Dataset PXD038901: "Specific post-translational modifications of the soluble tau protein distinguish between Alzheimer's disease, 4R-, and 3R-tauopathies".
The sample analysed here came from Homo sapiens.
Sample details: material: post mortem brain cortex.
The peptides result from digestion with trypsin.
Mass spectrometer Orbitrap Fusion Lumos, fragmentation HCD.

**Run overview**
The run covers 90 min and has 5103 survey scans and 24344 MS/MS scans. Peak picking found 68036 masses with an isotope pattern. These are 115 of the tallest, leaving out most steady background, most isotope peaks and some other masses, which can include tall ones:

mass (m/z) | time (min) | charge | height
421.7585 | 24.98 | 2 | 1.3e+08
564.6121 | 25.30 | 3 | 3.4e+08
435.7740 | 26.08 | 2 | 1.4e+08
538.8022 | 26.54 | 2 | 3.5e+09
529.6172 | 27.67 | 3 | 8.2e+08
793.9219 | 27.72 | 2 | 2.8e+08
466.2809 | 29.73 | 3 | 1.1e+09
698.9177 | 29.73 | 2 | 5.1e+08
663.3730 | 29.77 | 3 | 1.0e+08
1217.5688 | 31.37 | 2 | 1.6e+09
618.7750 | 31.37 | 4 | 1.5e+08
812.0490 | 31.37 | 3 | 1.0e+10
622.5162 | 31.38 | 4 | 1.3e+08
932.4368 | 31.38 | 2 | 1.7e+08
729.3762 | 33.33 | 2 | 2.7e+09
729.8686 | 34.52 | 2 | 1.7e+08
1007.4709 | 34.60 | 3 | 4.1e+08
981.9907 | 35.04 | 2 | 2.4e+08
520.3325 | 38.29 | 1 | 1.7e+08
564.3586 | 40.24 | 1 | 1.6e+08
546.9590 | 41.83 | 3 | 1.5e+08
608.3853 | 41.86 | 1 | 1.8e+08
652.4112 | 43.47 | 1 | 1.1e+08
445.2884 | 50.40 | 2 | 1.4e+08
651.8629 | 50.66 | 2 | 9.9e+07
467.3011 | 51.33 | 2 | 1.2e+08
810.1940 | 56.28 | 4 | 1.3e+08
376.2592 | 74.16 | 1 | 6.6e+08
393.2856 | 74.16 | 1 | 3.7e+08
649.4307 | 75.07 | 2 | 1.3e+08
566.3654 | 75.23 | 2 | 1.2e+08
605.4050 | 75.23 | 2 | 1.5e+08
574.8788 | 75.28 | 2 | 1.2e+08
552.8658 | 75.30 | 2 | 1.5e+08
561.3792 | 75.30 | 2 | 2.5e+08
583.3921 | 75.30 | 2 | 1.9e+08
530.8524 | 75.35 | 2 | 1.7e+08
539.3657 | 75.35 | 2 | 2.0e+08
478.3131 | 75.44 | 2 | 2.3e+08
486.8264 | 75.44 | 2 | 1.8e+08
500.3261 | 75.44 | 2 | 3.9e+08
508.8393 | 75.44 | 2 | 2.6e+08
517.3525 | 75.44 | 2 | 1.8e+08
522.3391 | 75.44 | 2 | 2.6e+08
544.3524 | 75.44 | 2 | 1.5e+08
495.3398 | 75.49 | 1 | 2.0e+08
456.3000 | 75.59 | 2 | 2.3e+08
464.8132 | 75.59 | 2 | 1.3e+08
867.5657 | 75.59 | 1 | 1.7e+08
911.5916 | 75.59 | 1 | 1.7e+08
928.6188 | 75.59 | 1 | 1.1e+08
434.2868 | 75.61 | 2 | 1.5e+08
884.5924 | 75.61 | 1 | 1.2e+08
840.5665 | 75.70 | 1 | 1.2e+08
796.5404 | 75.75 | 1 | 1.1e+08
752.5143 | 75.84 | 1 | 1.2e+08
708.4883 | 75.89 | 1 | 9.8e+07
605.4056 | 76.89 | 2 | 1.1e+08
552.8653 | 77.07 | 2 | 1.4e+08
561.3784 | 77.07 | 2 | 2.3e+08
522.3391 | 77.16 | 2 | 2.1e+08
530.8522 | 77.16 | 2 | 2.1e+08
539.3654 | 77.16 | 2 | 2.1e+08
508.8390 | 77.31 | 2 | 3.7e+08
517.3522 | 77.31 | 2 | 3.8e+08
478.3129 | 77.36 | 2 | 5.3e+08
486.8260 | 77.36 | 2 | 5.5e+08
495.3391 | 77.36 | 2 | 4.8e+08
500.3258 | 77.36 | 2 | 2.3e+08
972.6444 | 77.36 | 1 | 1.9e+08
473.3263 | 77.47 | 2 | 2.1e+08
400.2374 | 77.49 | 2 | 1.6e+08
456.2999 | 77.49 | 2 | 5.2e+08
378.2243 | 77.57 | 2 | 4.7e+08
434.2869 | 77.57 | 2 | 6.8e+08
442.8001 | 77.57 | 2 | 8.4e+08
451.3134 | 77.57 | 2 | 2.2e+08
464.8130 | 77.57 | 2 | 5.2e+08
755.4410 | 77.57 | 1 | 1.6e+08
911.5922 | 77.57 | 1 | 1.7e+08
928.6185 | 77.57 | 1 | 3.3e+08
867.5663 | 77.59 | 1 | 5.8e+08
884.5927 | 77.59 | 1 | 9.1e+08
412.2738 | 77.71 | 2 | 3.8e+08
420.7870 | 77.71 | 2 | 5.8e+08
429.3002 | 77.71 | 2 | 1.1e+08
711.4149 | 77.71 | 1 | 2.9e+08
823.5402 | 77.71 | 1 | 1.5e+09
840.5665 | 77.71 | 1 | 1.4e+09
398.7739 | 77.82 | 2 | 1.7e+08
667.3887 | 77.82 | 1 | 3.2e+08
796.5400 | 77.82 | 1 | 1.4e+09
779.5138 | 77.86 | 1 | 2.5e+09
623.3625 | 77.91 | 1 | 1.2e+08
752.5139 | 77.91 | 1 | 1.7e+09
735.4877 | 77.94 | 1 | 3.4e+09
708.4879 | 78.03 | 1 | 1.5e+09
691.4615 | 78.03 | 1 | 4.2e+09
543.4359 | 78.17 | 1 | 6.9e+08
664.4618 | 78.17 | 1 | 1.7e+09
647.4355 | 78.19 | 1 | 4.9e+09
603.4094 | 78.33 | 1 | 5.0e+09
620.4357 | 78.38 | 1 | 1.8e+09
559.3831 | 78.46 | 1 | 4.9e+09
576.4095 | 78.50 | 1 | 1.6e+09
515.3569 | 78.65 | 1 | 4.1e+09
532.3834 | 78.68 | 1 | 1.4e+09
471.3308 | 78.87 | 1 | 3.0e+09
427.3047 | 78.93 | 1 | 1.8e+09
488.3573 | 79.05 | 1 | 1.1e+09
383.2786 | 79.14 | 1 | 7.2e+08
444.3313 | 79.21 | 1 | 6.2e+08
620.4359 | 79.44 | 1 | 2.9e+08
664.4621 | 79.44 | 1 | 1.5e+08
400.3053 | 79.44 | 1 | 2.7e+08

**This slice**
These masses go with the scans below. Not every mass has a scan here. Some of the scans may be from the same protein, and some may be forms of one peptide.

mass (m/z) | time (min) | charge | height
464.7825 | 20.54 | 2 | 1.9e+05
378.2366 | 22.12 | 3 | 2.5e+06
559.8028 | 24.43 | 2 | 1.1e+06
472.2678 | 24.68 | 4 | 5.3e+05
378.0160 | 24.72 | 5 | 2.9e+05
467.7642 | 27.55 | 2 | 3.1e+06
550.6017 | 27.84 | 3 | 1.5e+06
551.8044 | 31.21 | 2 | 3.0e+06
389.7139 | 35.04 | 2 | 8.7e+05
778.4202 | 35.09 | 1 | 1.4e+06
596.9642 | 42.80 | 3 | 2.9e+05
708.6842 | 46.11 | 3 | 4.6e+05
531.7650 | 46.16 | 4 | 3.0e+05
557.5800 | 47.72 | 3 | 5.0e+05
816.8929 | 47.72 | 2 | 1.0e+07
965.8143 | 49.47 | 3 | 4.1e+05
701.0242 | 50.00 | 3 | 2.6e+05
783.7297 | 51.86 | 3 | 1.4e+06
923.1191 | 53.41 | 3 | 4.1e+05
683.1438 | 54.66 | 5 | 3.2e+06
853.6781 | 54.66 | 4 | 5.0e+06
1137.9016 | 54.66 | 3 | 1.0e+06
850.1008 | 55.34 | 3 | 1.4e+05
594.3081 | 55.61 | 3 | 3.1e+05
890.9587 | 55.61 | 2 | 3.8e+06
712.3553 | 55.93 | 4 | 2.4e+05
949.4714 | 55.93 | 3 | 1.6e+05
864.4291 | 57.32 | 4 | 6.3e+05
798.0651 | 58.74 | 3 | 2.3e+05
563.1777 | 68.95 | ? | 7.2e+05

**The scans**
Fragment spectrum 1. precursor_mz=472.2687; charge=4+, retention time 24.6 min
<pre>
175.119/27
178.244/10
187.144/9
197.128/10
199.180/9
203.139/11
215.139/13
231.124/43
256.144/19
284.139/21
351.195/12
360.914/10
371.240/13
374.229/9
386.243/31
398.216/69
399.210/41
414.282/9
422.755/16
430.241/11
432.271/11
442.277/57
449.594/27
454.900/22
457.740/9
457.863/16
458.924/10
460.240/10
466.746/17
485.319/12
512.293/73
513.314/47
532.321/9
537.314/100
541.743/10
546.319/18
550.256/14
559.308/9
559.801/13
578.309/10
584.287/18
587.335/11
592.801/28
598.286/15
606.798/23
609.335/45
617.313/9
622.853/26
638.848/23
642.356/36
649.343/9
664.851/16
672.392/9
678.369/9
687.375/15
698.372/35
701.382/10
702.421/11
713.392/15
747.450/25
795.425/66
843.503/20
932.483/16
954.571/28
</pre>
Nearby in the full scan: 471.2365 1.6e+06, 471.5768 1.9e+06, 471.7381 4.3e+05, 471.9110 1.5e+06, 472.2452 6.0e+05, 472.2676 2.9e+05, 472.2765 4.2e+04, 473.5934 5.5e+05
Ions assigned: y(1) at 175.119, y(3) at 399.210, y(4) at 512.293, y(5) at 698.372, y(6) at 795.425, y(6) 2+ at 398.216, y(7) at 932.483, y(7) 2+ at 466.746, y(9) 2+ at 587.335, y(10) 2+ at 622.853, y(11) 2+ at 687.375, b(3) at 371.240, b(4) at 442.277, b(5) at 513.314, b(6) at 642.356, b(7) at 713.392, b(9) at 954.571, b(10) 2+ at 546.319, b(12) 3+ at 458.924, y(7)-H2O 2+ at 457.740, y(11)-H2O 2+ at 678.369, b(10)-H2O 2+ at 537.314, a(4) at 414.282, a(5) at 485.319, IT-CO internal at 187.144, IT-H2O internal at 197.128, IT internal at 215.139, PW-CO internal at 256.144, PW internal at 284.139
Leading candidate: RITAAEALKHPWISHR
Estimated confidence: 99%
Not ruled out: none

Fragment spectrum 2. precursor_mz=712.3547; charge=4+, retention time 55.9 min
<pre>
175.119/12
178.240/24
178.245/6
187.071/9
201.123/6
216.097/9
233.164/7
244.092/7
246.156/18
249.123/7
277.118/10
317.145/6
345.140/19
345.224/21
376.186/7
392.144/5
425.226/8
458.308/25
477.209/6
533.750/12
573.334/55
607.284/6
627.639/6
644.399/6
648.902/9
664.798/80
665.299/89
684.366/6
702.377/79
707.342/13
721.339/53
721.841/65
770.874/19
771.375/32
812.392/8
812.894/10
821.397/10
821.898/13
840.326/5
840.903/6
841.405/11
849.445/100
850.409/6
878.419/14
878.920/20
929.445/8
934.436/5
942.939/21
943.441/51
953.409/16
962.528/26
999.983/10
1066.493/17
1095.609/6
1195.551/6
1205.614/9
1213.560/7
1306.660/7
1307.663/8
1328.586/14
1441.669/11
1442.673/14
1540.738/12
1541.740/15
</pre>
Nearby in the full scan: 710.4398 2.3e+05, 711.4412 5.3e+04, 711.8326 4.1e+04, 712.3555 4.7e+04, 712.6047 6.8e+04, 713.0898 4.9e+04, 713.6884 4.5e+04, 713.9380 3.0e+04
Ions assigned: y(1) at 175.119, y(2) at 246.156, y(3) at 345.224, y(4) at 458.308, y(5) at 573.334, y(6) at 702.377, y(7) at 849.445, y(7) 2+ at 425.226, y(8) at 962.528, y(11) at 1205.614, y(12) at 1306.660, b(7) at 840.326, b(8) at 953.409, b(8) 2+ at 477.209, b(9) at 1066.493, b(9) 2+ at 533.750, b(10) at 1213.560, b(10) 2+ at 607.284, b(11) at 1328.586, b(11) 2+ at 664.798, b(12) at 1441.669, b(12) 2+ at 721.339, b(13) at 1540.738, b(13) 2+ at 770.874, b(14) 2+ at 821.397, b(16) 2+ at 878.419, b(17) 2+ at 942.939, y(6)-H2O at 684.366, b(10)-H2O at 1195.551, b(14)-H2O 2+ at 812.392, b(15)-H2O 2+ at 840.903, EG internal at 187.071, VT internal at 201.123, TGG internal at 216.097, GGE internal at 244.092, FE-CO internal at 249.123, FE internal at 277.118, TGGE internal at 345.140, IFD internal at 376.186, FED internal at 392.144, b(11) 2+ isotope at 665.299, b(12) 2+ isotope at 721.841, b(13) 2+ isotope at 771.375, b(14)-H2O 2+ isotope at 812.894, b(14) 2+ isotope at 821.898, b(15)-H2O 2+ isotope at 841.405, b(16) 2+ isotope at 878.920, y(12) isotope at 1307.663, b(12) isotope at 1442.673, b(13) isotope at 1541.740
Leading candidate: SEEGHHYLIFDLVTGGELFEDIVAR
Estimated confidence: 99%
Not ruled out: none

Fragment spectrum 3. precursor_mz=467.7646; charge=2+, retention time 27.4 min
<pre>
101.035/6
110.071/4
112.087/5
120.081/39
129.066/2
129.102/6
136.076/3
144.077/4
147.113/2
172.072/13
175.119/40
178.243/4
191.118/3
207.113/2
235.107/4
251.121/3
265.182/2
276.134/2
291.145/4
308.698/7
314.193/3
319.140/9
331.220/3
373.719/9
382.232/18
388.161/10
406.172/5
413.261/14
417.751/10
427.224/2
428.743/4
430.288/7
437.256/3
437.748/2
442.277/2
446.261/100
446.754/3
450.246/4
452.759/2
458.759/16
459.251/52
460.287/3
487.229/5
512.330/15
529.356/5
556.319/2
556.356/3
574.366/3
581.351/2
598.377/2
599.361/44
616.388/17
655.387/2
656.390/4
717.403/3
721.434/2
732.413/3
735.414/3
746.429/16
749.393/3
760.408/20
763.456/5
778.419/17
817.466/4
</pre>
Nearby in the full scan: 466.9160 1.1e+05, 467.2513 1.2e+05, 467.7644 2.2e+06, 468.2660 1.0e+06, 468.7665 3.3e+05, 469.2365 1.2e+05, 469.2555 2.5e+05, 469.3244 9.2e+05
Ions assigned: y(1) at 175.119, y(2) at 331.220, y(3) at 430.288, y(4) at 529.356, y(4) 2+ at 265.182, y(5) at 616.388, y(5) 2+ at 308.698, y(6) at 763.456, y(6) 2+ at 382.232, y(7) 2+ at 417.751, b(1) at 101.035, b(2) at 172.072, b(3) at 319.140, b(4) at 406.172, b(7) at 760.408, y(2)-NH3 at 314.193, y(3)-NH3 at 413.261, y(4)-NH3 at 512.330, y(5)-H2O at 598.377, y(5)-NH3 at 599.361, y(6)-NH3 at 746.429, y(6)-NH3 2+ at 373.719, y(7)-NH3 at 817.466, b(4)-H2O at 388.161, b(5)-H2O at 487.229, a(2) at 144.077, a(3) at 291.145, a(7) at 732.413, p-H2O 2+ at 458.759, p-NH3 2+ at 459.251, FS-CO internal at 207.113, FS internal at 235.107, SVVR internal at 442.277, imm(R-NH3) at 112.087, imm(F) at 120.081
Leading candidate: (carb)-GAFSVVRR
Estimated confidence: 90%
Not ruled out: none

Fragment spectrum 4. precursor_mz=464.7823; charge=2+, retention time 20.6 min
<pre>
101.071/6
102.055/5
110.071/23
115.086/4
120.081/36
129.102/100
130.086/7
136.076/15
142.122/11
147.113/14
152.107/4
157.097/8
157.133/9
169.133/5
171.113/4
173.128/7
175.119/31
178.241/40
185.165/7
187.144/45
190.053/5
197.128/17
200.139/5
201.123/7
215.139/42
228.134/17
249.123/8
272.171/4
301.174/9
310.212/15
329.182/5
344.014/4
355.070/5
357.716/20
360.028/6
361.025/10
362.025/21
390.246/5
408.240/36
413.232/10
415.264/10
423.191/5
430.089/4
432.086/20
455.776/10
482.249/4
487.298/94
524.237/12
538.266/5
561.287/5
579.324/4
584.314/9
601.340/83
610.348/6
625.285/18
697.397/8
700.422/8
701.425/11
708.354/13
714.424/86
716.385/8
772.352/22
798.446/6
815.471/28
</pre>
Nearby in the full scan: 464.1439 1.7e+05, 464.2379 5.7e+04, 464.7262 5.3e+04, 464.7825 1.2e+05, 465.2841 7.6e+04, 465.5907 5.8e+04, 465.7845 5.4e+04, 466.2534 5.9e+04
Ions assigned: y(1) at 175.119, y(3) at 390.246, y(4) at 487.298, y(5) at 601.340, y(5) 2+ at 301.174, y(6) at 714.424, y(6) 2+ at 357.716, y(7) at 815.471, y(7) 2+ at 408.240, b(2) at 215.139, y(5)-NH3 at 584.314, y(6)-NH3 at 697.397, y(7)-NH3 at 798.446, b(2)-H2O at 197.128, b(3)-H2O at 310.212, a(2) at 187.144, p-H2O 2+ at 455.776, IN-CO internal at 200.139, IN internal at 228.134, TIN internal at 329.182
Leading candidate: LTINPSKR
Estimated confidence: 99%
Not ruled out: none

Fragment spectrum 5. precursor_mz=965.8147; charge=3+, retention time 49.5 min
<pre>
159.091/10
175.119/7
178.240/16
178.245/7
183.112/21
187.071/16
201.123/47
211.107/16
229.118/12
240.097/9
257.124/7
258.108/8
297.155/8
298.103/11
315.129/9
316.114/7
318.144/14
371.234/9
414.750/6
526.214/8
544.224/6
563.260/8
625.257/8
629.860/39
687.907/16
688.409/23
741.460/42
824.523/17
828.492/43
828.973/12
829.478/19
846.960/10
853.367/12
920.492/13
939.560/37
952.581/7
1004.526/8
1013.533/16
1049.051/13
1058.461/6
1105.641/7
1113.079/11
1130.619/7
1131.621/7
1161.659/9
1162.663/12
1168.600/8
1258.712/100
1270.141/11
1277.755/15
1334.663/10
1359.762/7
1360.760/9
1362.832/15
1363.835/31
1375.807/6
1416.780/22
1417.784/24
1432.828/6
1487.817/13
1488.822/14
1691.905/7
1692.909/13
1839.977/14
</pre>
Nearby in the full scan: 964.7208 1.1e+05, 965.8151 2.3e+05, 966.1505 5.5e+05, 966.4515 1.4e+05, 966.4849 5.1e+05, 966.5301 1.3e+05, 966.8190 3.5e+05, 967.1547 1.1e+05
Ions assigned: y(6) at 741.460, y(6) 2+ at 371.234, y(7) at 828.492, y(7) 2+ at 414.750, y(10) at 1161.659, y(11) at 1258.712, y(11) 2+ at 629.860, y(12) at 1359.762, y(13) at 1416.780, y(14) at 1487.817, y(16) at 1691.905, b(2) at 229.118, b(5) at 544.224, y(18)-NH3 2+ at 1004.526, b(2)-H2O at 211.107, b(5)-H2O at 526.214, b(8)-H2O at 853.367, a(2) at 201.123, EG internal at 187.071, EQ-H2O internal at 240.097, QQ internal at 257.124, EQ internal at 258.108, EGE-H2O internal at 298.103, GEQ internal at 315.129, EGE internal at 316.114, PGY internal at 318.144, imm(W) at 159.091, y(10) isotope at 1162.663, y(12) isotope at 1360.760, y(13) isotope at 1417.784, y(14) isotope at 1488.822, y(16) isotope at 1692.909
Leading candidate: EVEGEQQAWFGFAGTPGYLSPEVLRK
Estimated confidence: 90%
Not ruled out: none

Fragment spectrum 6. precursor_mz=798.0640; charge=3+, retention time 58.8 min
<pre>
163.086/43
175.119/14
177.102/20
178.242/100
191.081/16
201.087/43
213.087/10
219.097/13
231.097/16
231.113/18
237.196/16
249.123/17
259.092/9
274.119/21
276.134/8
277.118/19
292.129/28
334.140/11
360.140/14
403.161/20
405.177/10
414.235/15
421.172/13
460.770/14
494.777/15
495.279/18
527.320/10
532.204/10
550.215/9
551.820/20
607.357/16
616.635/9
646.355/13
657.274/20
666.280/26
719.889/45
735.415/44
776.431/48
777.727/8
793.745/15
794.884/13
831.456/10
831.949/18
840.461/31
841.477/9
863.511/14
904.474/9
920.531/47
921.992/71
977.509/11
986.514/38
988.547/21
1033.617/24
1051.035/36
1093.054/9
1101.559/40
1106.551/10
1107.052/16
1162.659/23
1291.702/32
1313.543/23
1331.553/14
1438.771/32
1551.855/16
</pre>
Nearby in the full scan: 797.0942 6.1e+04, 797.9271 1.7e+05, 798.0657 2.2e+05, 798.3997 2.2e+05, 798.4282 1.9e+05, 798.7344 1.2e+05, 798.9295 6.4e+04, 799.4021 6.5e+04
Ions assigned: y(1) at 175.119, y(5) at 607.357, y(7) at 735.415, y(8) at 863.511, y(9) at 920.531, y(9) 2+ at 460.770, y(10) at 1033.617, y(11) at 1162.659, y(12) at 1291.702, y(12) 2+ at 646.355, y(13) at 1438.771, y(13) 2+ at 719.889, y(14) at 1551.855, y(14) 2+ at 776.431, y(15) 2+ at 840.461, y(16) 2+ at 921.992, y(17) 2+ at 986.514, y(18) 2+ at 1051.035, y(19) 2+ at 1101.559, b(1) at 191.081, b(2) at 292.129, b(3) at 421.172, b(4) at 550.215, y(15)-H2O 2+ at 831.456, y(15)-NH3 2+ at 831.949, y(17)-H2O 2+ at 977.509, y(19)-NH3 2+ at 1093.054, b(2)-H2O at 274.119, b(3)-H2O at 403.161, b(4)-H2O at 532.204, a(1) at 163.086, TE-H2O internal at 213.087, TE internal at 231.097, FE-CO internal at 249.123, EE internal at 259.092, GAF internal at 276.134, FE internal at 277.118, TEE internal at 360.140
Leading candidate: (carb)-FTEEYQLFEELGKGAFSVVR
Estimated confidence: 70%
Not ruled out: none

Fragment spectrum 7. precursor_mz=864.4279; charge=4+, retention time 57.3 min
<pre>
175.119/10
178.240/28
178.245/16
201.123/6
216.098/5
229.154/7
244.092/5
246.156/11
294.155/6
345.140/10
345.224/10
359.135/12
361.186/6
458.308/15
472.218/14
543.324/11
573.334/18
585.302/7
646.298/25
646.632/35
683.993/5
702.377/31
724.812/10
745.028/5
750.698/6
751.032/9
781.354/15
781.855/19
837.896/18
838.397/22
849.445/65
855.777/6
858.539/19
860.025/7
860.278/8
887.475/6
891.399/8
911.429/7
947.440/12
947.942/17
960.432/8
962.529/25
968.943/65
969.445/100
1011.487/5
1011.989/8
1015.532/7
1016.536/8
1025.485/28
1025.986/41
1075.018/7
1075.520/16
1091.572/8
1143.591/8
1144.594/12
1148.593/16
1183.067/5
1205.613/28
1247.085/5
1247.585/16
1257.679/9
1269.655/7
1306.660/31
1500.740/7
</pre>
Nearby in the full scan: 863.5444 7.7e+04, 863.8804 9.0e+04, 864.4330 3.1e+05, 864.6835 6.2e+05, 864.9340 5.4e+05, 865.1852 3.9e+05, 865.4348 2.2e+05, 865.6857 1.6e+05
Against scan 2, the neutral mass is about 608.29 Da heavier. The peaks in common include scan 2's y(3), y(4), y(5), y(6), y(7), y(8), y(11) and y(12). Moved by the same mass, divided by the ion's charge: that scan's b(8) 2+ to 781.354 (b(13) 2+ here), b(9) 2+ to 837.896 (b(14) 2+ here), b(10) 2+ to 911.429 (b(15) 2+ here), b(11) 2+ to 968.943 (b(16) 2+ here), b(12) 2+ to 1025.485 (b(17) 2+ here).
Ions assigned: y(1) at 175.119, y(2) at 246.156, y(3) at 345.224, y(4) at 458.308, y(5) at 573.334, y(6) at 702.377, y(7) at 849.445, y(8) at 962.529, y(9) at 1091.572, y(10) at 1148.593, y(11) at 1205.613, y(12) at 1306.660, b(2) at 294.155, b(12) 2+ at 724.812, b(13) 2+ at 781.354, b(14) 2+ at 837.896, b(15) 2+ at 911.429, b(16) 2+ at 968.943, b(16) 3+ at 646.298, b(17) 2+ at 1025.485, b(17) 3+ at 683.993, b(18) 2+ at 1075.018, b(19) 3+ at 750.698, b(22) 2+ at 1247.085, SI internal at 201.123, TGG internal at 216.098, GGE internal at 244.092, TGGE internal at 345.140, b(16) 3+ isotope at 646.632, b(19) 3+ isotope at 751.032, b(13) 2+ isotope at 781.855, b(14) 2+ isotope at 838.397, b(16) 2+ isotope at 969.445, b(17) 2+ isotope at 1025.986, b(18) 2+ isotope at 1075.520
Leading candidate: (carb)-LHDSISEEGHHYLIFDLVTGGELFEDIVAR
Estimated confidence: 60%
Not ruled out: none

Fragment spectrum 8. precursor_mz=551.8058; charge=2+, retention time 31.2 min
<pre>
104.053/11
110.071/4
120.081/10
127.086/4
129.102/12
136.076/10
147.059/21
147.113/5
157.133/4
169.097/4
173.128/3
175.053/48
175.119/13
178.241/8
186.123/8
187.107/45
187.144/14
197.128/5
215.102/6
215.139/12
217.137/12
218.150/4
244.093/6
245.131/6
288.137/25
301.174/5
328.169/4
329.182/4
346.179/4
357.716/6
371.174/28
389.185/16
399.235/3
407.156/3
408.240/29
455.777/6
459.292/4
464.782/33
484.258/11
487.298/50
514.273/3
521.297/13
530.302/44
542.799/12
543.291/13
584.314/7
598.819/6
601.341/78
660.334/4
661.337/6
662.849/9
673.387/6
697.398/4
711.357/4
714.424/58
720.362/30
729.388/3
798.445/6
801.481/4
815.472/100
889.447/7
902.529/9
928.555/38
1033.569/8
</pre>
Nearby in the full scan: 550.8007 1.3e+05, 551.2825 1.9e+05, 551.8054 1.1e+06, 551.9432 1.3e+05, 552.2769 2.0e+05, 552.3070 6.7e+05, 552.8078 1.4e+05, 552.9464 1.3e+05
Relative to scan 4, this peptide measures about 174.05 Da heavier. Recurring here: that scan's y(1), y(4), y(5), y(5) 2+, y(6), y(6) 2+, y(7) and y(7) 2+. Moved by the same mass: scan 4's b(2) to 389.185 (b(3) here).
Ions assigned: y(1) at 175.119, y(4) at 487.298, y(5) at 601.341, y(5) 2+ at 301.174, y(6) at 714.424, y(6) 2+ at 357.716, y(7) at 815.472, y(7) 2+ at 408.240, y(8) at 928.555, y(8) 2+ at 464.782, b(1) at 175.053, b(2) at 288.137, b(3) at 389.185, y(5)-NH3 at 584.314, y(6)-NH3 at 697.398, y(7)-NH3 at 798.445, y(7)-H2O 2+ at 399.235, y(8)-H2O 2+ at 455.777, b(3)-H2O at 371.174, b(4)-H2O at 484.258, a(1) at 147.059, p-H2O 2+ at 542.799, p-NH3 2+ at 543.291, LT-CO internal at 187.144, LT-H2O internal at 197.128, LT internal at 215.139, TIN internal at 329.182, imm(M) at 104.053
Leading candidate: (carb)-MLTINPSKR
Estimated confidence: 90%
Not ruled out: none

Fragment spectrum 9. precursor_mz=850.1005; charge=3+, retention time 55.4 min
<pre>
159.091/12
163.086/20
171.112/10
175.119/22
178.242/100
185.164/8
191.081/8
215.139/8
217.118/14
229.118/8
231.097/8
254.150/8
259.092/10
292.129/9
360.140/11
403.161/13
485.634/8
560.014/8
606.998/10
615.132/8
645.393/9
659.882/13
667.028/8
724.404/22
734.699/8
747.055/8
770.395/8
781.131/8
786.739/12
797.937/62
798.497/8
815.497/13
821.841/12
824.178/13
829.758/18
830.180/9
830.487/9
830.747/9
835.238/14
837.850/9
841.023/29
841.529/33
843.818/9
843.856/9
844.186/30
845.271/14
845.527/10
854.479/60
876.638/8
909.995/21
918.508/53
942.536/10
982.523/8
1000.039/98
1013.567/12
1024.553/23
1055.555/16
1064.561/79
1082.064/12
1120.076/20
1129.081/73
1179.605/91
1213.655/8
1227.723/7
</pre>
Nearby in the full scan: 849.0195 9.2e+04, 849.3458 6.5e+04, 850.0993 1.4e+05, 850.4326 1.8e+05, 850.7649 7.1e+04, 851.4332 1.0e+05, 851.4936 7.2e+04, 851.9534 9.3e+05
Ions assigned: y(1) at 175.119, y(12) 2+ at 659.882, y(13) 2+ at 724.404, y(14) 2+ at 797.937, y(15) 2+ at 854.479, y(16) 2+ at 918.508, y(17) 2+ at 1000.039, y(18) 2+ at 1064.561, y(19) 2+ at 1129.081, y(20) 2+ at 1179.605, y(20) 3+ at 786.739, b(1) at 191.081, b(2) at 292.129, y(16)-NH3 2+ at 909.995, y(18)-H2O 2+ at 1055.555, y(19)-H2O 2+ at 1120.076, b(3)-H2O at 403.161, a(1) at 163.086, LG internal at 171.112, TE internal at 231.097, EE internal at 259.092, TEE internal at 360.140
Leading candidate: (carb)-FTEEYQLFEELGKGAFSVVRR
Estimated confidence: 75%
Not ruled out: none

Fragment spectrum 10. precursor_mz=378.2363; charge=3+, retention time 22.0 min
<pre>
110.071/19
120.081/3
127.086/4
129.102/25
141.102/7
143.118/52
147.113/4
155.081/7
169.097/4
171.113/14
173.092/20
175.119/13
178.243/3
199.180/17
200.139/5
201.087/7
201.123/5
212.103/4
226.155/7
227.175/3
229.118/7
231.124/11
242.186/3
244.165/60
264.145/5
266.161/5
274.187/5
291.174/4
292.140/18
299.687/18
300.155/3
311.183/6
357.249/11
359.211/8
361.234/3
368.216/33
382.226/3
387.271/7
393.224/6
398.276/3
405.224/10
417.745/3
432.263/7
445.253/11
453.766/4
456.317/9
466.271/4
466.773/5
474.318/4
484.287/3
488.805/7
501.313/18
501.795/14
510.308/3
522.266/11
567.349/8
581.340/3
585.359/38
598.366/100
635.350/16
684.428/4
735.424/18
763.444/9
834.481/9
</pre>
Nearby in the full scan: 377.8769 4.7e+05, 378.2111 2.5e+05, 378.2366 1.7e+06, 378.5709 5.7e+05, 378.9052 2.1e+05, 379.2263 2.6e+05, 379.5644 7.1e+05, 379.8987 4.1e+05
Ions assigned: y(1) at 175.119, y(2) at 274.187, y(3) at 387.271, y(4) at 501.313, y(5) at 598.366, y(5) 2+ at 299.687, y(6) at 735.424, y(6) 2+ at 368.216, y(7) 2+ at 453.766, y(8) 2+ at 510.308, b(2) at 227.175, b(3) at 398.276, y(4)-NH3 at 484.287, y(5)-NH3 at 581.340, y(5)-NH3 2+ at 291.174, y(7)-NH3 2+ at 445.253, y(8)-NH3 2+ at 501.795, a(2) at 199.180, imm(H) at 110.071
Leading candidate: LLK(carb)HPNIVR
Estimated confidence: 50%
Not ruled out: (carb)-LLKHPNIVR (40%)
These differ only in where the modification sits.

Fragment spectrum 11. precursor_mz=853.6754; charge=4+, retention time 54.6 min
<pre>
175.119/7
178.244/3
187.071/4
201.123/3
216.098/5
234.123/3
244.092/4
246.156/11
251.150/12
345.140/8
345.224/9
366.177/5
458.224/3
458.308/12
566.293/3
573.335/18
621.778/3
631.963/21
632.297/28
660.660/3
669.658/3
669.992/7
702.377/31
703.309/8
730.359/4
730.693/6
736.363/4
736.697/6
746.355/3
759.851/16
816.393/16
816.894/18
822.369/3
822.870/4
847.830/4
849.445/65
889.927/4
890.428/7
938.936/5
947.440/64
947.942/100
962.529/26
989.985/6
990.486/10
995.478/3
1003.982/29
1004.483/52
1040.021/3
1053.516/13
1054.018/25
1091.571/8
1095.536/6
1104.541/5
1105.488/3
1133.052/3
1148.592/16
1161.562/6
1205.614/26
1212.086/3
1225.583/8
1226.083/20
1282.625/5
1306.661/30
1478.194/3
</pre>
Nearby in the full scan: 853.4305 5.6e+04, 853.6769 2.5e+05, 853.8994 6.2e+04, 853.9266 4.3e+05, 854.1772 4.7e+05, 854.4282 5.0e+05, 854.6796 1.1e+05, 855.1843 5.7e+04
Compared with scan 2, this peptide measures about 565.28 Da heavier. Shared peaks include that scan's y(3), y(4), y(5), y(6), y(7), y(8), y(11) and y(12). Moved by the same mass, divided by the ion's charge: scan 2's b(8) 2+ to 759.851 (b(13) 2+ here), b(9) 2+ to 816.393 (b(14) 2+ here), b(10) 2+ to 889.927 (b(15) 2+ here), b(11) 2+ to 947.440 (b(16) 2+ here), b(12) 2+ to 1003.982 (b(17) 2+ here).
Ions assigned: y(1) at 175.119, y(2) at 246.156, y(3) at 345.224, y(4) at 458.308, y(5) at 573.335, y(6) at 702.377, y(7) at 849.445, y(8) at 962.529, y(9) at 1091.571, y(10) at 1148.592, y(11) at 1205.614, y(12) at 1306.661, b(2) at 251.150, b(3) at 366.177, b(5) at 566.293, b(10) at 1105.488, b(11) 2+ at 621.778, b(12) 2+ at 703.309, b(13) 2+ at 759.851, b(14) 2+ at 816.393, b(15) 2+ at 889.927, b(16) 2+ at 947.440, b(16) 3+ at 631.963, b(17) 2+ at 1003.982, b(17) 3+ at 669.658, b(18) 2+ at 1053.516, b(19) 3+ at 736.363, b(22) 2+ at 1225.583, EG internal at 187.071, SI internal at 201.123, TGG internal at 216.098, GGE internal at 244.092, TGGE internal at 345.140, b(16) 3+ isotope at 632.297, b(17) 3+ isotope at 669.992, b(19) 3+ isotope at 736.697, b(14) 2+ isotope at 816.894, b(15) 2+ isotope at 890.428, b(16) 2+ isotope at 947.942, b(17) 2+ isotope at 1004.483, b(18) 2+ isotope at 1054.018, b(22) 2+ isotope at 1226.083
Leading candidate: LHDSISEEGHHYLIFDLVTGGELFEDIVAR
Estimated confidence: 99%
Not ruled out: none

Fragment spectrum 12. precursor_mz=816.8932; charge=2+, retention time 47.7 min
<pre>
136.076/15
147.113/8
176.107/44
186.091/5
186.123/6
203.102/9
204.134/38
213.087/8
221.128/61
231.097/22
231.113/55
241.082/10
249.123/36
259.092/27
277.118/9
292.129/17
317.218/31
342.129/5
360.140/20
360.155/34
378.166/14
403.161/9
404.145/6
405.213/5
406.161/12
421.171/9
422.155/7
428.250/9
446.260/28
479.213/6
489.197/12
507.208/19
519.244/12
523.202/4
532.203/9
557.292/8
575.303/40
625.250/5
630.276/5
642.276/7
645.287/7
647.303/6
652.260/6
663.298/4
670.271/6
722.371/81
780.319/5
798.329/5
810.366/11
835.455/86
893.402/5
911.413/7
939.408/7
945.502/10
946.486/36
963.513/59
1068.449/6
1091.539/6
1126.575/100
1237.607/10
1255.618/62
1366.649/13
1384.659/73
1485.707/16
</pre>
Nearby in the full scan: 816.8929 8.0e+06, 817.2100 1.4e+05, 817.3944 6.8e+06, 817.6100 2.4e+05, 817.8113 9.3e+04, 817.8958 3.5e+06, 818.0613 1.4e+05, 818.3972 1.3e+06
Ions assigned: y(1) at 147.113, y(2) at 204.134, y(3) at 317.218, y(4) at 446.260, y(5) at 575.303, y(6) at 722.371, y(7) at 835.455, y(8) at 963.513, y(9) at 1126.575, y(10) at 1255.618, y(11) at 1384.659, y(12) at 1485.707, b(2) at 249.123, b(3) at 378.166, b(4) at 507.208, b(5) at 670.271, b(6) at 798.329, b(7) at 911.413, y(2)-H2O at 186.123, y(4)-H2O at 428.250, y(5)-H2O at 557.292, y(8)-H2O at 945.502, y(8)-NH3 at 946.486, y(10)-H2O at 1237.607, y(11)-H2O at 1366.649, b(2)-H2O at 231.113, b(3)-H2O at 360.155, b(4)-H2O at 489.197, b(5)-H2O at 652.260, b(6)-H2O at 780.319, b(7)-H2O at 893.402, a(2) at 221.128, a(4) at 479.213, a(5) at 642.276, TE-CO internal at 203.102, TE-H2O internal at 213.087, TE internal at 231.097, EE-H2O internal at 241.082, EE internal at 259.092, FE internal at 277.118, YQ internal at 292.129, TEE-H2O internal at 342.129, TEE internal at 360.140, EYQ-H2O internal at 403.161, EEY-H2O internal at 404.145, YQL internal at 405.213, FEE internal at 406.161, EYQ internal at 421.171, EEY internal at 422.155, LFEE internal at 519.244, TEEY internal at 523.202, imm(Y) at 136.076
Leading candidate: FTEEYQLFEELGK
Estimated confidence: 99%
Not ruled out: none

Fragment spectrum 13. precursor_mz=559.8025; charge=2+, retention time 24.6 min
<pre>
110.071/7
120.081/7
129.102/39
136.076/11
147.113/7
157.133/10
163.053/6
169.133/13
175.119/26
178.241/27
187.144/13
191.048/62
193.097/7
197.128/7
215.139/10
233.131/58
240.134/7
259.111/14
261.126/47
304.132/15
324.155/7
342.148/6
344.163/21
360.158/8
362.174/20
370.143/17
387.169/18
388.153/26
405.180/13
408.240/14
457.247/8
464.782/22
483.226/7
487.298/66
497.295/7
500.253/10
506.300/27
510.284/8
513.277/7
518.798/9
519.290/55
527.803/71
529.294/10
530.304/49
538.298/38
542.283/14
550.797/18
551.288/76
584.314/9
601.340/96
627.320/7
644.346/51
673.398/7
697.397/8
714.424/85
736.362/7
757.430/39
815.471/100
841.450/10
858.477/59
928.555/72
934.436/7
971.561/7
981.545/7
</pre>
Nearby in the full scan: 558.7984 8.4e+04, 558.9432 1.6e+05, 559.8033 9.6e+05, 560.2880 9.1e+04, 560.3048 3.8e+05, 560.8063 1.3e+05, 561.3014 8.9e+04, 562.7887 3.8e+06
Against scan 8, the neutral mass is about 15.99 Da heavier. Shared peaks include that scan's y(1), y(4), y(5), y(6), y(7), y(7) 2+, y(8) and y(8) 2+. Shifted by that mass: that scan's b(1) to 191.048, b(2) to 304.132, b(3) to 405.180.
Ions assigned: y(1) at 175.119, y(4) at 487.298, y(5) at 601.340, y(6) at 714.424, y(7) at 815.471, y(7) 2+ at 408.240, y(8) at 928.555, y(8) 2+ at 464.782, b(1) at 191.048, b(2) at 304.132, b(3) at 405.180, y(5)-NH3 at 584.314, y(6)-NH3 at 697.397, b(2)-CH4SO at 240.134, b(3)-H2O at 387.169, b(4)-H2O at 500.253, a(1) at 163.053, p-CH4SO 2+ at 527.803, p-H2O 2+ at 550.797, p-NH3 2+ at 551.288, LT-CO internal at 187.144, LT-H2O internal at 197.128, LT internal at 215.139
Leading candidate: (carb)-M(ox)LTINPSKR
Estimated confidence: 90%
Not ruled out: none

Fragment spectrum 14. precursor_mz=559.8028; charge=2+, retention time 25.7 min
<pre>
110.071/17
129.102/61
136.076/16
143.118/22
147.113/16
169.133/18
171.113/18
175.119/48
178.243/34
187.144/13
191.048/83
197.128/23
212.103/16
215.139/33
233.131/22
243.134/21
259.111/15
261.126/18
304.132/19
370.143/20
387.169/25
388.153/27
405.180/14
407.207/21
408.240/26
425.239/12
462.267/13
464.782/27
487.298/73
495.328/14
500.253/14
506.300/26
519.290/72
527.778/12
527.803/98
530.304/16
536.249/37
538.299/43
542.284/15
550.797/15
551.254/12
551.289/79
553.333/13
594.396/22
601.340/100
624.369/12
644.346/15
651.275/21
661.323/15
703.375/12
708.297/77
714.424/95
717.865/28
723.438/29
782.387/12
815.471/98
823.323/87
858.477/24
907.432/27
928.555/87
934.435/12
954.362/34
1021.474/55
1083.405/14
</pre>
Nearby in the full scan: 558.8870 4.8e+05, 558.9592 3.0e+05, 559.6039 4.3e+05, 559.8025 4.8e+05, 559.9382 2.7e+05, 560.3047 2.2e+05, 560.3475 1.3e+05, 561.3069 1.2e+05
Same precursor as scan 13. Shared peaks include scan 13's y(1), y(4), y(5), y(6), y(7), y(7) 2+, y(8) and y(8) 2+.
Ions assigned: y(1) at 175.119, y(4) at 487.298, y(5) at 601.340, y(6) at 714.424, y(7) at 815.471, y(7) 2+ at 408.240, y(8) at 928.555, y(8) 2+ at 464.782, b(1) at 191.048, b(2) at 304.132, b(3) at 405.180, b(3)-H2O at 387.169, b(4)-H2O at 500.253, p-CH4SO 2+ at 527.803, p-H2O 2+ at 550.797, p-NH3 2+ at 551.289
Leading candidate: (carb)-M(ox)LTINPSKR
Estimated confidence: 90%
Not ruled out: none

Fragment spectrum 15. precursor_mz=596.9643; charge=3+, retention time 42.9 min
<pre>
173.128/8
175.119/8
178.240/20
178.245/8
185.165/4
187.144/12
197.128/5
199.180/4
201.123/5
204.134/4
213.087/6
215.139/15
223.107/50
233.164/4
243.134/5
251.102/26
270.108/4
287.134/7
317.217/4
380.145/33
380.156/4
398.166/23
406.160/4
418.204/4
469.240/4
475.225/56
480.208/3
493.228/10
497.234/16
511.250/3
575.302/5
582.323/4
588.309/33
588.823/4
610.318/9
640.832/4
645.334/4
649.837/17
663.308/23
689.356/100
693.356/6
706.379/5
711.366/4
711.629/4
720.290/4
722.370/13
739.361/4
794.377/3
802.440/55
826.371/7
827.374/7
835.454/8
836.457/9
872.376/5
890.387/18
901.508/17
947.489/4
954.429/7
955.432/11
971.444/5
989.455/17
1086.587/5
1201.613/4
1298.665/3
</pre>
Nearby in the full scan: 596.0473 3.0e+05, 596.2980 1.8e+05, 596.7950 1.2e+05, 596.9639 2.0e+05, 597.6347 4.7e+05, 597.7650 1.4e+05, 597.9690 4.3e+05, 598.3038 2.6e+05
Relative to scan 12, this peptide measures about 156.10 Da heavier. The peaks in common include that scan's y(2), y(3), y(5), y(6) and y(7). Shifted by that mass: scan 12's b(4) to 663.308 (b(5) here), b(5) to 826.371 (b(6) here), b(6) to 954.429 (b(7) here).
Ions assigned: y(2) at 204.134, y(3) at 317.217, y(5) at 575.302, y(6) at 722.370, y(7) at 835.454, b(5) at 663.308, b(6) at 826.371, b(7) at 954.429, b(6) isotope at 827.374
Leading candidate: RFTEEYQLFEELGK
Estimated confidence: 90%
Not ruled out: none

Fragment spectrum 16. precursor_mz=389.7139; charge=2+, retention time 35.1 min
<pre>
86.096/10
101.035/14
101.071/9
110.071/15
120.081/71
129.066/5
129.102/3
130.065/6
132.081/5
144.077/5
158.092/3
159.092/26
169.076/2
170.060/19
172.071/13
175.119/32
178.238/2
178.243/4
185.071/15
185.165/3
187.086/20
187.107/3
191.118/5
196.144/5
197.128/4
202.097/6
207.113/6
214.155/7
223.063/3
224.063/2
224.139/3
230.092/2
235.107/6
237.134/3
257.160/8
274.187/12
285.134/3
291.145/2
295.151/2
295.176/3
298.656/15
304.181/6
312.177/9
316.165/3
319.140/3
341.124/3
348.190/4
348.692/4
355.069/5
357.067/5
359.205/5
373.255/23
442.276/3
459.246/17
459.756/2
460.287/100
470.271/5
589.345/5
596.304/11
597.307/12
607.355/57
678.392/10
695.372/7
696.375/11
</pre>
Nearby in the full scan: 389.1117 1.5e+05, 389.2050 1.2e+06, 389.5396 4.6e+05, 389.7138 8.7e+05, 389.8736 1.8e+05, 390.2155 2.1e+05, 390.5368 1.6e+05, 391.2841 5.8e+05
Relative to scan 3, the neutral mass is about 156.10 Da lighter. The peaks in common include scan 3's b(1), b(2), b(3) and y(1). Shifted by that mass, divided by the ion's charge: that scan's y(3) to 274.187 (y(2) here), y(4) to 373.255 (y(3) here), y(5) to 460.287 (y(4) here), y(6) to 607.355 (y(5) here), y(6) 2+ to 304.181 (y(5) 2+ here).
Ions assigned: y(1) at 175.119, y(2) at 274.187, y(3) at 373.255, y(4) at 460.287, y(5) at 607.355, y(5) 2+ at 304.181, y(6) at 678.392, b(1) at 101.035, b(2) at 172.071, b(3) at 319.140, y(1)-NH3 at 158.092, y(2)-NH3 at 257.160, y(4)-H2O at 442.276, y(5)-H2O at 589.345, y(5)-H2O 2+ at 295.176, a(2) at 144.077, a(3) at 291.145, SV internal at 187.107, FS-CO internal at 207.113, FS internal at 235.107, imm(F) at 120.081
Leading candidate: (carb)-GAFSVVR
Estimated confidence: 85%
Not ruled out: none

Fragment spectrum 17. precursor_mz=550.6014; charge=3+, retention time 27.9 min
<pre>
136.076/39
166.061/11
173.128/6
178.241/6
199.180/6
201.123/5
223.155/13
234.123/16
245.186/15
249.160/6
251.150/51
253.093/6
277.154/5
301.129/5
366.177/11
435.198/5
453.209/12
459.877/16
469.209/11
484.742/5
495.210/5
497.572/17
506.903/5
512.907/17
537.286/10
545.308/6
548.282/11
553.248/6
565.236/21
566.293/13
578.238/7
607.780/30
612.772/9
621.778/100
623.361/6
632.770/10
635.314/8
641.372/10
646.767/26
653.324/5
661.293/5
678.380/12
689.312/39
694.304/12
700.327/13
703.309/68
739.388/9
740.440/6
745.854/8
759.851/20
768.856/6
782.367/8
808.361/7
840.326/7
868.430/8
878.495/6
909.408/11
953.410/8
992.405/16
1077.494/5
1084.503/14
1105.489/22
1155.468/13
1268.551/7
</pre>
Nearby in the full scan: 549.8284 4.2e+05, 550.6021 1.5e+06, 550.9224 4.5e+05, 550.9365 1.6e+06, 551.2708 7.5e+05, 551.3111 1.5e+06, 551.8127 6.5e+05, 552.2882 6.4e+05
Compared with scan 11, this peptide measures about 1761.89 Da lighter. The peaks in common include that scan's b(2), b(3), b(5), b(10), b(11) 2+, b(12) 2+ and b(13) 2+.
Ions assigned: y(2) at 245.186, y(4) at 545.308, y(6) at 739.388, y(7) at 868.430, y(9) at 1084.503, y(12) 2+ at 700.327, y(13) 2+ at 768.856, y(13) 3+ at 512.907, b(2) at 251.150, b(3) at 366.177, b(4) at 453.209, b(5) at 566.293, b(6) at 653.324, b(7) at 782.367, b(10) at 1105.489, b(10) 2+ at 553.248, b(11) 2+ at 621.778, b(12) 2+ at 703.309, b(13) 2+ at 759.851, b(4)-H2O at 435.198, b(5)-H2O at 548.282, b(6)-H2O at 635.314, b(11)-H2O 2+ at 612.772, b(12)-H2O 2+ at 694.304, a(2) at 223.155, a(10) at 1077.494, SI-CO internal at 173.128, SI internal at 201.123, YL-CO internal at 249.160, HD internal at 253.093, YL internal at 277.154, HY internal at 301.129, GHHY internal at 495.210, imm(Y) at 136.076
Leading candidate: LHDSISEEGHHYLI
Estimated confidence: 99%
Not ruled out: none

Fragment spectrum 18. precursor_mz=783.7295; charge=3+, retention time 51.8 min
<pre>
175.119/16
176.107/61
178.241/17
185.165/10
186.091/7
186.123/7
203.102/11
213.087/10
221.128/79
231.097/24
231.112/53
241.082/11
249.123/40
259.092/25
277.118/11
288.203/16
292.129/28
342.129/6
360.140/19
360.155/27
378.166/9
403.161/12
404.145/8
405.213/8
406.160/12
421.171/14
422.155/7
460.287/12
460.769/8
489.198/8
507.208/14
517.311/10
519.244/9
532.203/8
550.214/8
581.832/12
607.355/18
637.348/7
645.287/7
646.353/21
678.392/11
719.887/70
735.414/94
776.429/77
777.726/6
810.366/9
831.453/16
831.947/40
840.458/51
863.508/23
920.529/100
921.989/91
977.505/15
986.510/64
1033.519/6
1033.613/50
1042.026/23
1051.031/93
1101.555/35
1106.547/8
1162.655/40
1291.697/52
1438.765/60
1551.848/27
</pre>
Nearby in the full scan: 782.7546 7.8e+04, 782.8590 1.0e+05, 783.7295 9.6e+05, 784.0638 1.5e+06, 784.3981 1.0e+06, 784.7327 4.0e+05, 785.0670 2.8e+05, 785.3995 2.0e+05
Relative to scan 12, this peptide measures about 716.39 Da heavier. Recurring here: that scan's b(2), b(3) and b(4). Shifted by that mass: scan 12's y(1) to 863.508 (y(8) here), y(2) to 920.529 (y(9) here), y(3) to 1033.613 (y(10) here), y(4) to 1162.655 (y(11) here), y(5) to 1291.697 (y(12) here).
Ions assigned: y(1) at 175.119, y(4) at 460.287, y(5) at 607.355, y(6) at 678.392, y(7) at 735.414, y(8) at 863.508, y(9) at 920.529, y(9) 2+ at 460.769, y(10) at 1033.613, y(10) 2+ at 517.311, y(11) at 1162.655, y(11) 2+ at 581.832, y(12) at 1291.697, y(12) 2+ at 646.353, y(13) at 1438.765, y(13) 2+ at 719.887, y(14) at 1551.848, y(14) 2+ at 776.429, y(15) 2+ at 840.458, y(16) 2+ at 921.989, y(17) 2+ at 986.510, y(18) 2+ at 1051.031, y(19) 2+ at 1101.555, b(2) at 249.123, b(3) at 378.166, b(4) at 507.208, y(12)-H2O 2+ at 637.348, y(15)-H2O 2+ at 831.453, y(15)-NH3 2+ at 831.947, y(17)-H2O 2+ at 977.505, y(18)-H2O 2+ at 1042.026, b(2)-H2O at 231.112, b(3)-H2O at 360.155, b(4)-H2O at 489.198, a(2) at 221.128, p-H2O 3+ at 777.726, GK internal at 186.123, TE-CO internal at 203.102, TE-H2O internal at 213.087, TE internal at 231.097, EE-H2O internal at 241.082, EE internal at 259.092, FE internal at 277.118, YQ internal at 292.129, TEE-H2O internal at 342.129, TEE internal at 360.140, EYQ-H2O internal at 403.161, EEY-H2O internal at 404.145, YQL internal at 405.213, FEE internal at 406.160, EYQ internal at 421.171, EEY internal at 422.155, LFEE internal at 519.244, EEYQ internal at 550.214
Leading candidate: FTEEYQLFEELGKGAFSVVR
Estimated confidence: 99%
Not ruled out: none

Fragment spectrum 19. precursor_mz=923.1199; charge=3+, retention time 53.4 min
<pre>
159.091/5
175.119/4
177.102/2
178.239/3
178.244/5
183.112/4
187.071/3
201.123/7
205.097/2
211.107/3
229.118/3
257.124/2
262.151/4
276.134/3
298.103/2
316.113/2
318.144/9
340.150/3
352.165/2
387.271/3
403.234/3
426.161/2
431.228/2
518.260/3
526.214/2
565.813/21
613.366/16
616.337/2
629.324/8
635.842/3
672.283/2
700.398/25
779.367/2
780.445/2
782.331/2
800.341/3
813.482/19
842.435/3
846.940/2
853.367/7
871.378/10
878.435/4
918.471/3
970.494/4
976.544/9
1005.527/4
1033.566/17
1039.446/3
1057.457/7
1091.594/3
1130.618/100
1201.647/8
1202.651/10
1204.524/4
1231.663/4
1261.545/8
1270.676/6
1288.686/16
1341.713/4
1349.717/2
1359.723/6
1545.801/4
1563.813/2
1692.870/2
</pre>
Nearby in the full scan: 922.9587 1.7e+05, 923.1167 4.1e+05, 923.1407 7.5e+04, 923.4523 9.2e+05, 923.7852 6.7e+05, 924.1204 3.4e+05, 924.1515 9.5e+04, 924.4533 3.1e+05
Compared with scan 5, the neutral mass is about 128.08 Da lighter. Shared peaks include scan 5's b(2). Moved by the same mass, divided by the ion's charge: scan 5's y(6) to 613.366 (y(5) here), y(7) to 700.398 (y(6) here), y(10) to 1033.566 (y(9) here), y(11) to 1130.618 (y(10) here), y(11) 2+ to 565.813 (y(10) 2+ here).
Ions assigned: y(1) at 175.119, y(3) at 387.271, y(5) at 613.366, y(6) at 700.398, y(7) at 813.482, y(8) at 976.544, y(9) at 1033.566, y(10) at 1130.618, y(10) 2+ at 565.813, y(11) at 1231.663, y(11) 2+ at 616.337, y(12) at 1288.686, y(13) at 1359.723, y(15) at 1563.813, b(2) at 229.118, b(6) at 672.283, b(7) at 800.341, b(8) at 871.378, b(9) at 1057.457, b(10) at 1204.524, b(11) at 1261.545, y(12)-H2O at 1270.676, y(12)-H2O 2+ at 635.842, y(13)-H2O at 1341.713, y(15)-H2O at 1545.801, y(16)-H2O at 1692.870, y(16)-H2O 2+ at 846.940, b(2)-H2O at 211.107, b(3)-H2O at 340.150, b(5)-H2O at 526.214, b(7)-H2O at 782.331, b(8)-H2O at 853.367, b(9)-H2O at 1039.446, a(2) at 201.123, FG-CO internal at 177.102, EG internal at 187.071, FG internal at 205.097, QQ internal at 257.124, GFA internal at 276.134, EGE-H2O internal at 298.103, EGE internal at 316.113, PGY internal at 318.144, FGF internal at 352.165, PGYL internal at 431.228, PGYLS internal at 518.260, imm(W) at 159.091
Leading candidate: EVEGEQQAWFGFAGTPGYLSPEVLR
Estimated confidence: 99%
Not ruled out: none

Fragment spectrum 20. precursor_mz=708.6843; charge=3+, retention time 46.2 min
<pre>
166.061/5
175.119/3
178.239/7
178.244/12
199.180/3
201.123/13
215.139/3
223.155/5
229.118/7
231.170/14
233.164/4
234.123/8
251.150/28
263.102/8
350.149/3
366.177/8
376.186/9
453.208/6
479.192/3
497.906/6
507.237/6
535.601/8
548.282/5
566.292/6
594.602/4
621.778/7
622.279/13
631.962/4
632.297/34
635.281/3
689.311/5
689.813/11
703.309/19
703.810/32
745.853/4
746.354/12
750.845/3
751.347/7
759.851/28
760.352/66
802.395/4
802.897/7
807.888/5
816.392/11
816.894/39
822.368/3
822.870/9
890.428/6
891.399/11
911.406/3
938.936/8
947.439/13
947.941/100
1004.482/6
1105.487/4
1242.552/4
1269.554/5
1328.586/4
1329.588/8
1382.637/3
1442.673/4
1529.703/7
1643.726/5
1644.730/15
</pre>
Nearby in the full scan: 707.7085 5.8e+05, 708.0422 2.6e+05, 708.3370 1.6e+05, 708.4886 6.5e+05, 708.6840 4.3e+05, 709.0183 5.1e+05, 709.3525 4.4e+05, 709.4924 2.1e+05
Relative to scan 17, this peptide measures about 474.25 Da heavier. Recurring here: that scan's b(2), b(3), b(4), b(5), b(10), b(11) 2+, b(12) 2+ and b(13) 2+.
Ions assigned: y(2) at 231.170, b(2) at 251.150, b(3) at 366.177, b(4) at 453.208, b(5) at 566.292, b(8) at 911.406, b(10) at 1105.487, b(11) at 1242.552, b(11) 2+ at 621.778, b(12) 2+ at 703.309, b(13) 2+ at 759.851, b(14) 2+ at 816.392, b(16) 2+ at 947.439, b(5)-H2O at 548.282, b(13)-H2O 2+ at 750.845, a(2) at 223.155, IFD internal at 376.186, b(12) 2+ isotope at 703.810
Leading candidate: LHDSISEEGHHYLIFDLV
Estimated confidence: 99%
Not ruled out: none

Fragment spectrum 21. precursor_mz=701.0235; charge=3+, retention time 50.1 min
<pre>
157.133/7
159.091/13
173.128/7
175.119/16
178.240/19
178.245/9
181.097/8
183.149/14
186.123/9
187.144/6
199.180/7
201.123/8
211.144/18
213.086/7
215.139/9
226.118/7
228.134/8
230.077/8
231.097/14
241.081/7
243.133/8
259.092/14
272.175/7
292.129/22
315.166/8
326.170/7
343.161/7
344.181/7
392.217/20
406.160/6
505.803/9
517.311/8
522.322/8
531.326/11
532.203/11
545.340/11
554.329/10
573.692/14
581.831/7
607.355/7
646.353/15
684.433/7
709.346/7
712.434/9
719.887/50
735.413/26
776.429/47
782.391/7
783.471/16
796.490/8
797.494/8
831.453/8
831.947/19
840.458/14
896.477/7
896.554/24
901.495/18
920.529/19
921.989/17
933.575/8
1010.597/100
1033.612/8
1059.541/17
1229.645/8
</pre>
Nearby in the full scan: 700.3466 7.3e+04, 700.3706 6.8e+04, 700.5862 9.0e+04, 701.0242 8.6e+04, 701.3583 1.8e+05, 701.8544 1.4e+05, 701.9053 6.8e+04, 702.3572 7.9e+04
Against scan 18, this peptide measures about 248.12 Da lighter. The peaks in common include that scan's y(10), y(10) 2+, y(11) 2+, y(12) 2+, y(13) 2+, y(14) 2+, y(15) 2+ and y(16) 2+. Moved by the same mass: scan 18's b(4) to 259.092 (b(2) here).
Ions assigned: y(1) at 175.119, y(5) at 607.355, y(7) at 735.413, y(9) at 920.529, y(10) at 1033.612, y(10) 2+ at 517.311, y(11) 2+ at 581.831, y(12) 2+ at 646.353, y(13) 2+ at 719.887, y(14) 2+ at 776.429, y(15) 2+ at 840.458, y(16) 2+ at 921.989, b(2) at 259.092, y(15)-H2O 2+ at 831.453, y(15)-NH3 2+ at 831.947, b(2)-H2O at 241.081, b(4)-H2O at 532.203, a(2) at 231.097, FEE internal at 406.160
Leading candidate: EEYQLFEELGKGAFSVVR
Estimated confidence: 99%
Not ruled out: none

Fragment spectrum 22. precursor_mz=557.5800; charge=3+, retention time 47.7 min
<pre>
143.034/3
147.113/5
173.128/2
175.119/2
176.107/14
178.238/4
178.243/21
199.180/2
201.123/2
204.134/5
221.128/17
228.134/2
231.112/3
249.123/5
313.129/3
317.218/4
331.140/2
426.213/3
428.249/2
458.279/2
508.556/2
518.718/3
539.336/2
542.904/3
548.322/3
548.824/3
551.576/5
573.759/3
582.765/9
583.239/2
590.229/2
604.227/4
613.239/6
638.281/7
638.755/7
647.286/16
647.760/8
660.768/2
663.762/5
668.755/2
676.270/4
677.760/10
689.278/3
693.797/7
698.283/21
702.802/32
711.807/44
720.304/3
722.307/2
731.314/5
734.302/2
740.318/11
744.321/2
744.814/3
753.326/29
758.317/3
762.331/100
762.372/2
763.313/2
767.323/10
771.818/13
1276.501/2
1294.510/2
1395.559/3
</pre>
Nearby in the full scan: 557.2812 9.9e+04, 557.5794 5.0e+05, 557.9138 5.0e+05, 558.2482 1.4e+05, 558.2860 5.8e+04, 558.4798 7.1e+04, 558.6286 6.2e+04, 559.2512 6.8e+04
Relative to scan 12, the neutral mass is about 37.95 Da heavier. Shared peaks include scan 12's b(2), y(1), y(2) and y(3).
Ions assigned: y(1) at 147.113, y(2) at 204.134, y(3) at 317.218, y(9) 2+ at 582.765, y(10) 2+ at 647.286, y(11) 2+ at 711.807, y(12) 2+ at 762.331, y(12) 3+ at 508.556, b(2) at 249.123, y(4)-H2O at 428.249, y(9)-H2O 2+ at 573.759, y(10)-H2O 2+ at 638.281, y(11)-H2O 2+ at 702.802, y(12)-H2O 2+ at 753.326, b(2)-H2O at 231.112, a(2) at 221.128, p-H2O 3+ at 551.576
Leading candidate: FTEEYQLFEELGK and a calcium ion in place of two protons (+37.947 Da), position not fixed by the fragments
Estimated confidence: 90%
Not ruled out: none

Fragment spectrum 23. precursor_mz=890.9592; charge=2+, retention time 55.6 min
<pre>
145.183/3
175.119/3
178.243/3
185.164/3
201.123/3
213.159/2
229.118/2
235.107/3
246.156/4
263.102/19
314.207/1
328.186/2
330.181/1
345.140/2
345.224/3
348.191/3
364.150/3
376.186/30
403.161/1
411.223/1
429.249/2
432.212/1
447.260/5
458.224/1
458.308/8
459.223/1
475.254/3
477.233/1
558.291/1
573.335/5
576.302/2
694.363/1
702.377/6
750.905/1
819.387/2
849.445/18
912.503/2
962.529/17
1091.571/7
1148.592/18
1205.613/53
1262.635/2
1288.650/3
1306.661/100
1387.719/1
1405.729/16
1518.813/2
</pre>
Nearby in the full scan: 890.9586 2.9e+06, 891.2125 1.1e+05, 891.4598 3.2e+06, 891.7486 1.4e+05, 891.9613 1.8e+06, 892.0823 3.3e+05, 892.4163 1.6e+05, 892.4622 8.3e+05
Compared with scan 2, this peptide measures about 1065.49 Da lighter. Shared peaks include scan 2's y(3), y(4), y(5), y(6), y(7), y(8), y(11) and y(12). Moved by the same mass: that scan's b(11) to 263.102 (b(2) here), b(12) to 376.186 (b(3) here), b(13) to 475.254 (b(4) here).
Ions assigned: y(1) at 175.119, y(2) at 246.156, y(3) at 345.224, y(4) at 458.308, y(5) at 573.335, y(6) at 702.377, y(7) at 849.445, y(8) at 962.529, y(9) at 1091.571, y(10) at 1148.592, y(11) at 1205.613, y(12) at 1306.661, y(13) at 1405.729, y(14) at 1518.813, b(2) at 263.102, b(3) at 376.186, b(4) at 475.254, b(5) at 576.302, b(8) at 819.387, y(12)-H2O at 1288.650, y(13)-H2O at 1387.719, y(13)-H2O 2+ at 694.363, y(14)-H2O 2+ at 750.905, b(5)-H2O at 558.291, a(2) at 235.107, a(3) at 348.191, a(4) at 447.260, LV-CO internal at 185.164, VT internal at 201.123, LV internal at 213.159, DL internal at 229.118, LVT internal at 314.207, DLV internal at 328.186, TGGE internal at 345.140
Leading candidate: FDLVTGGELFEDIVAR
Estimated confidence: 99%
Not ruled out: none

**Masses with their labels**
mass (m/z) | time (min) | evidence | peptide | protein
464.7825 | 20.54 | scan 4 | LTINPSKR | CAMK2A
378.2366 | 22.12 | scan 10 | LLK(carb)HPNIVR (site uncertain) | CAMK2A (or a close relative)
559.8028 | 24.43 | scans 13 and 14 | (carb)-M(ox)LTINPSKR | CAMK2A
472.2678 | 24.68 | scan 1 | RITAAEALKHPWISHR | CAMK2A
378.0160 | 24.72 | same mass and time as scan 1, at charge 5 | RITAAEALKHPWISHR | CAMK2A
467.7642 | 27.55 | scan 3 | (carb)-GAFSVVRR | CAMK2A (or a close relative)
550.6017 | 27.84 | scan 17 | LHDSISEEGHHYLI | CAMK2A
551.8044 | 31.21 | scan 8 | (carb)-MLTINPSKR | CAMK2A
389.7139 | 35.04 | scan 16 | (carb)-GAFSVVR | CAMK2A (or a close relative)
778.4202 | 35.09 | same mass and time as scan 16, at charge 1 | (carb)-GAFSVVR | CAMK2A (or a close relative)
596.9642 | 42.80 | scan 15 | RFTEEYQLFEELGK | CAMK2A
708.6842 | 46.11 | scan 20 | LHDSISEEGHHYLIFDLV | CAMK2A
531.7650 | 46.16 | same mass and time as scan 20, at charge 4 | LHDSISEEGHHYLIFDLV | CAMK2A
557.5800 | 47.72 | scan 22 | FTEEYQLFEELGK and a calcium ion in place of two protons (+37.947 Da), position not fixed by the fragments | CAMK2A
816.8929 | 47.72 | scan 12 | FTEEYQLFEELGK | CAMK2A
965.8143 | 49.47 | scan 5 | EVEGEQQAWFGFAGTPGYLSPEVLRK | CAMK2A
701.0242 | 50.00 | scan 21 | EEYQLFEELGKGAFSVVR | CAMK2A
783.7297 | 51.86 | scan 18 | FTEEYQLFEELGKGAFSVVR | CAMK2A
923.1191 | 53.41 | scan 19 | EVEGEQQAWFGFAGTPGYLSPEVLR | CAMK2A
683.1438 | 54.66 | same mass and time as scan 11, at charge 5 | LHDSISEEGHHYLIFDLVTGGELFEDIVAR | CAMK2A
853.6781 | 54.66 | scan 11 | LHDSISEEGHHYLIFDLVTGGELFEDIVAR | CAMK2A
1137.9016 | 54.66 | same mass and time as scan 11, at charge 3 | LHDSISEEGHHYLIFDLVTGGELFEDIVAR | CAMK2A
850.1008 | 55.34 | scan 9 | (carb)-FTEEYQLFEELGKGAFSVVRR (uncertain) | CAMK2A, if the peptide is right
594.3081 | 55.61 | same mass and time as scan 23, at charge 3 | FDLVTGGELFEDIVAR | CAMK2A (or a close relative)
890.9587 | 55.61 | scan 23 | FDLVTGGELFEDIVAR | CAMK2A (or a close relative)
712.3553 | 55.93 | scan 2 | SEEGHHYLIFDLVTGGELFEDIVAR | CAMK2A
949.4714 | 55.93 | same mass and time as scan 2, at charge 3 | SEEGHHYLIFDLVTGGELFEDIVAR | CAMK2A
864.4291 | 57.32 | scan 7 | (carb)-LHDSISEEGHHYLIFDLVTGGELFEDIVAR (uncertain) | CAMK2A, if the peptide is right
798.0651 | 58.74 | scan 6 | (carb)-FTEEYQLFEELGKGAFSVVR (uncertain) | CAMK2A, if the peptide is right
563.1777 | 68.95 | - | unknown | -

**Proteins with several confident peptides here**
- Scans 1, 2, 3, 4, 5, 8, 10, 11, 12, 13, 14, 15, 16, 17, 18, 19, 20, 21, 22 and 23: 17 peptides of Calcium/calmodulin-dependent protein kinase type II subunit alpha (CAMK2A, Q9UQM7). These scans cover residues 8-29, 66-104, 162-187 and 251-274 of its 478 residues. 4 of the peptides could also come from a close relative. Scans 6, 7 and 9 may belong here too.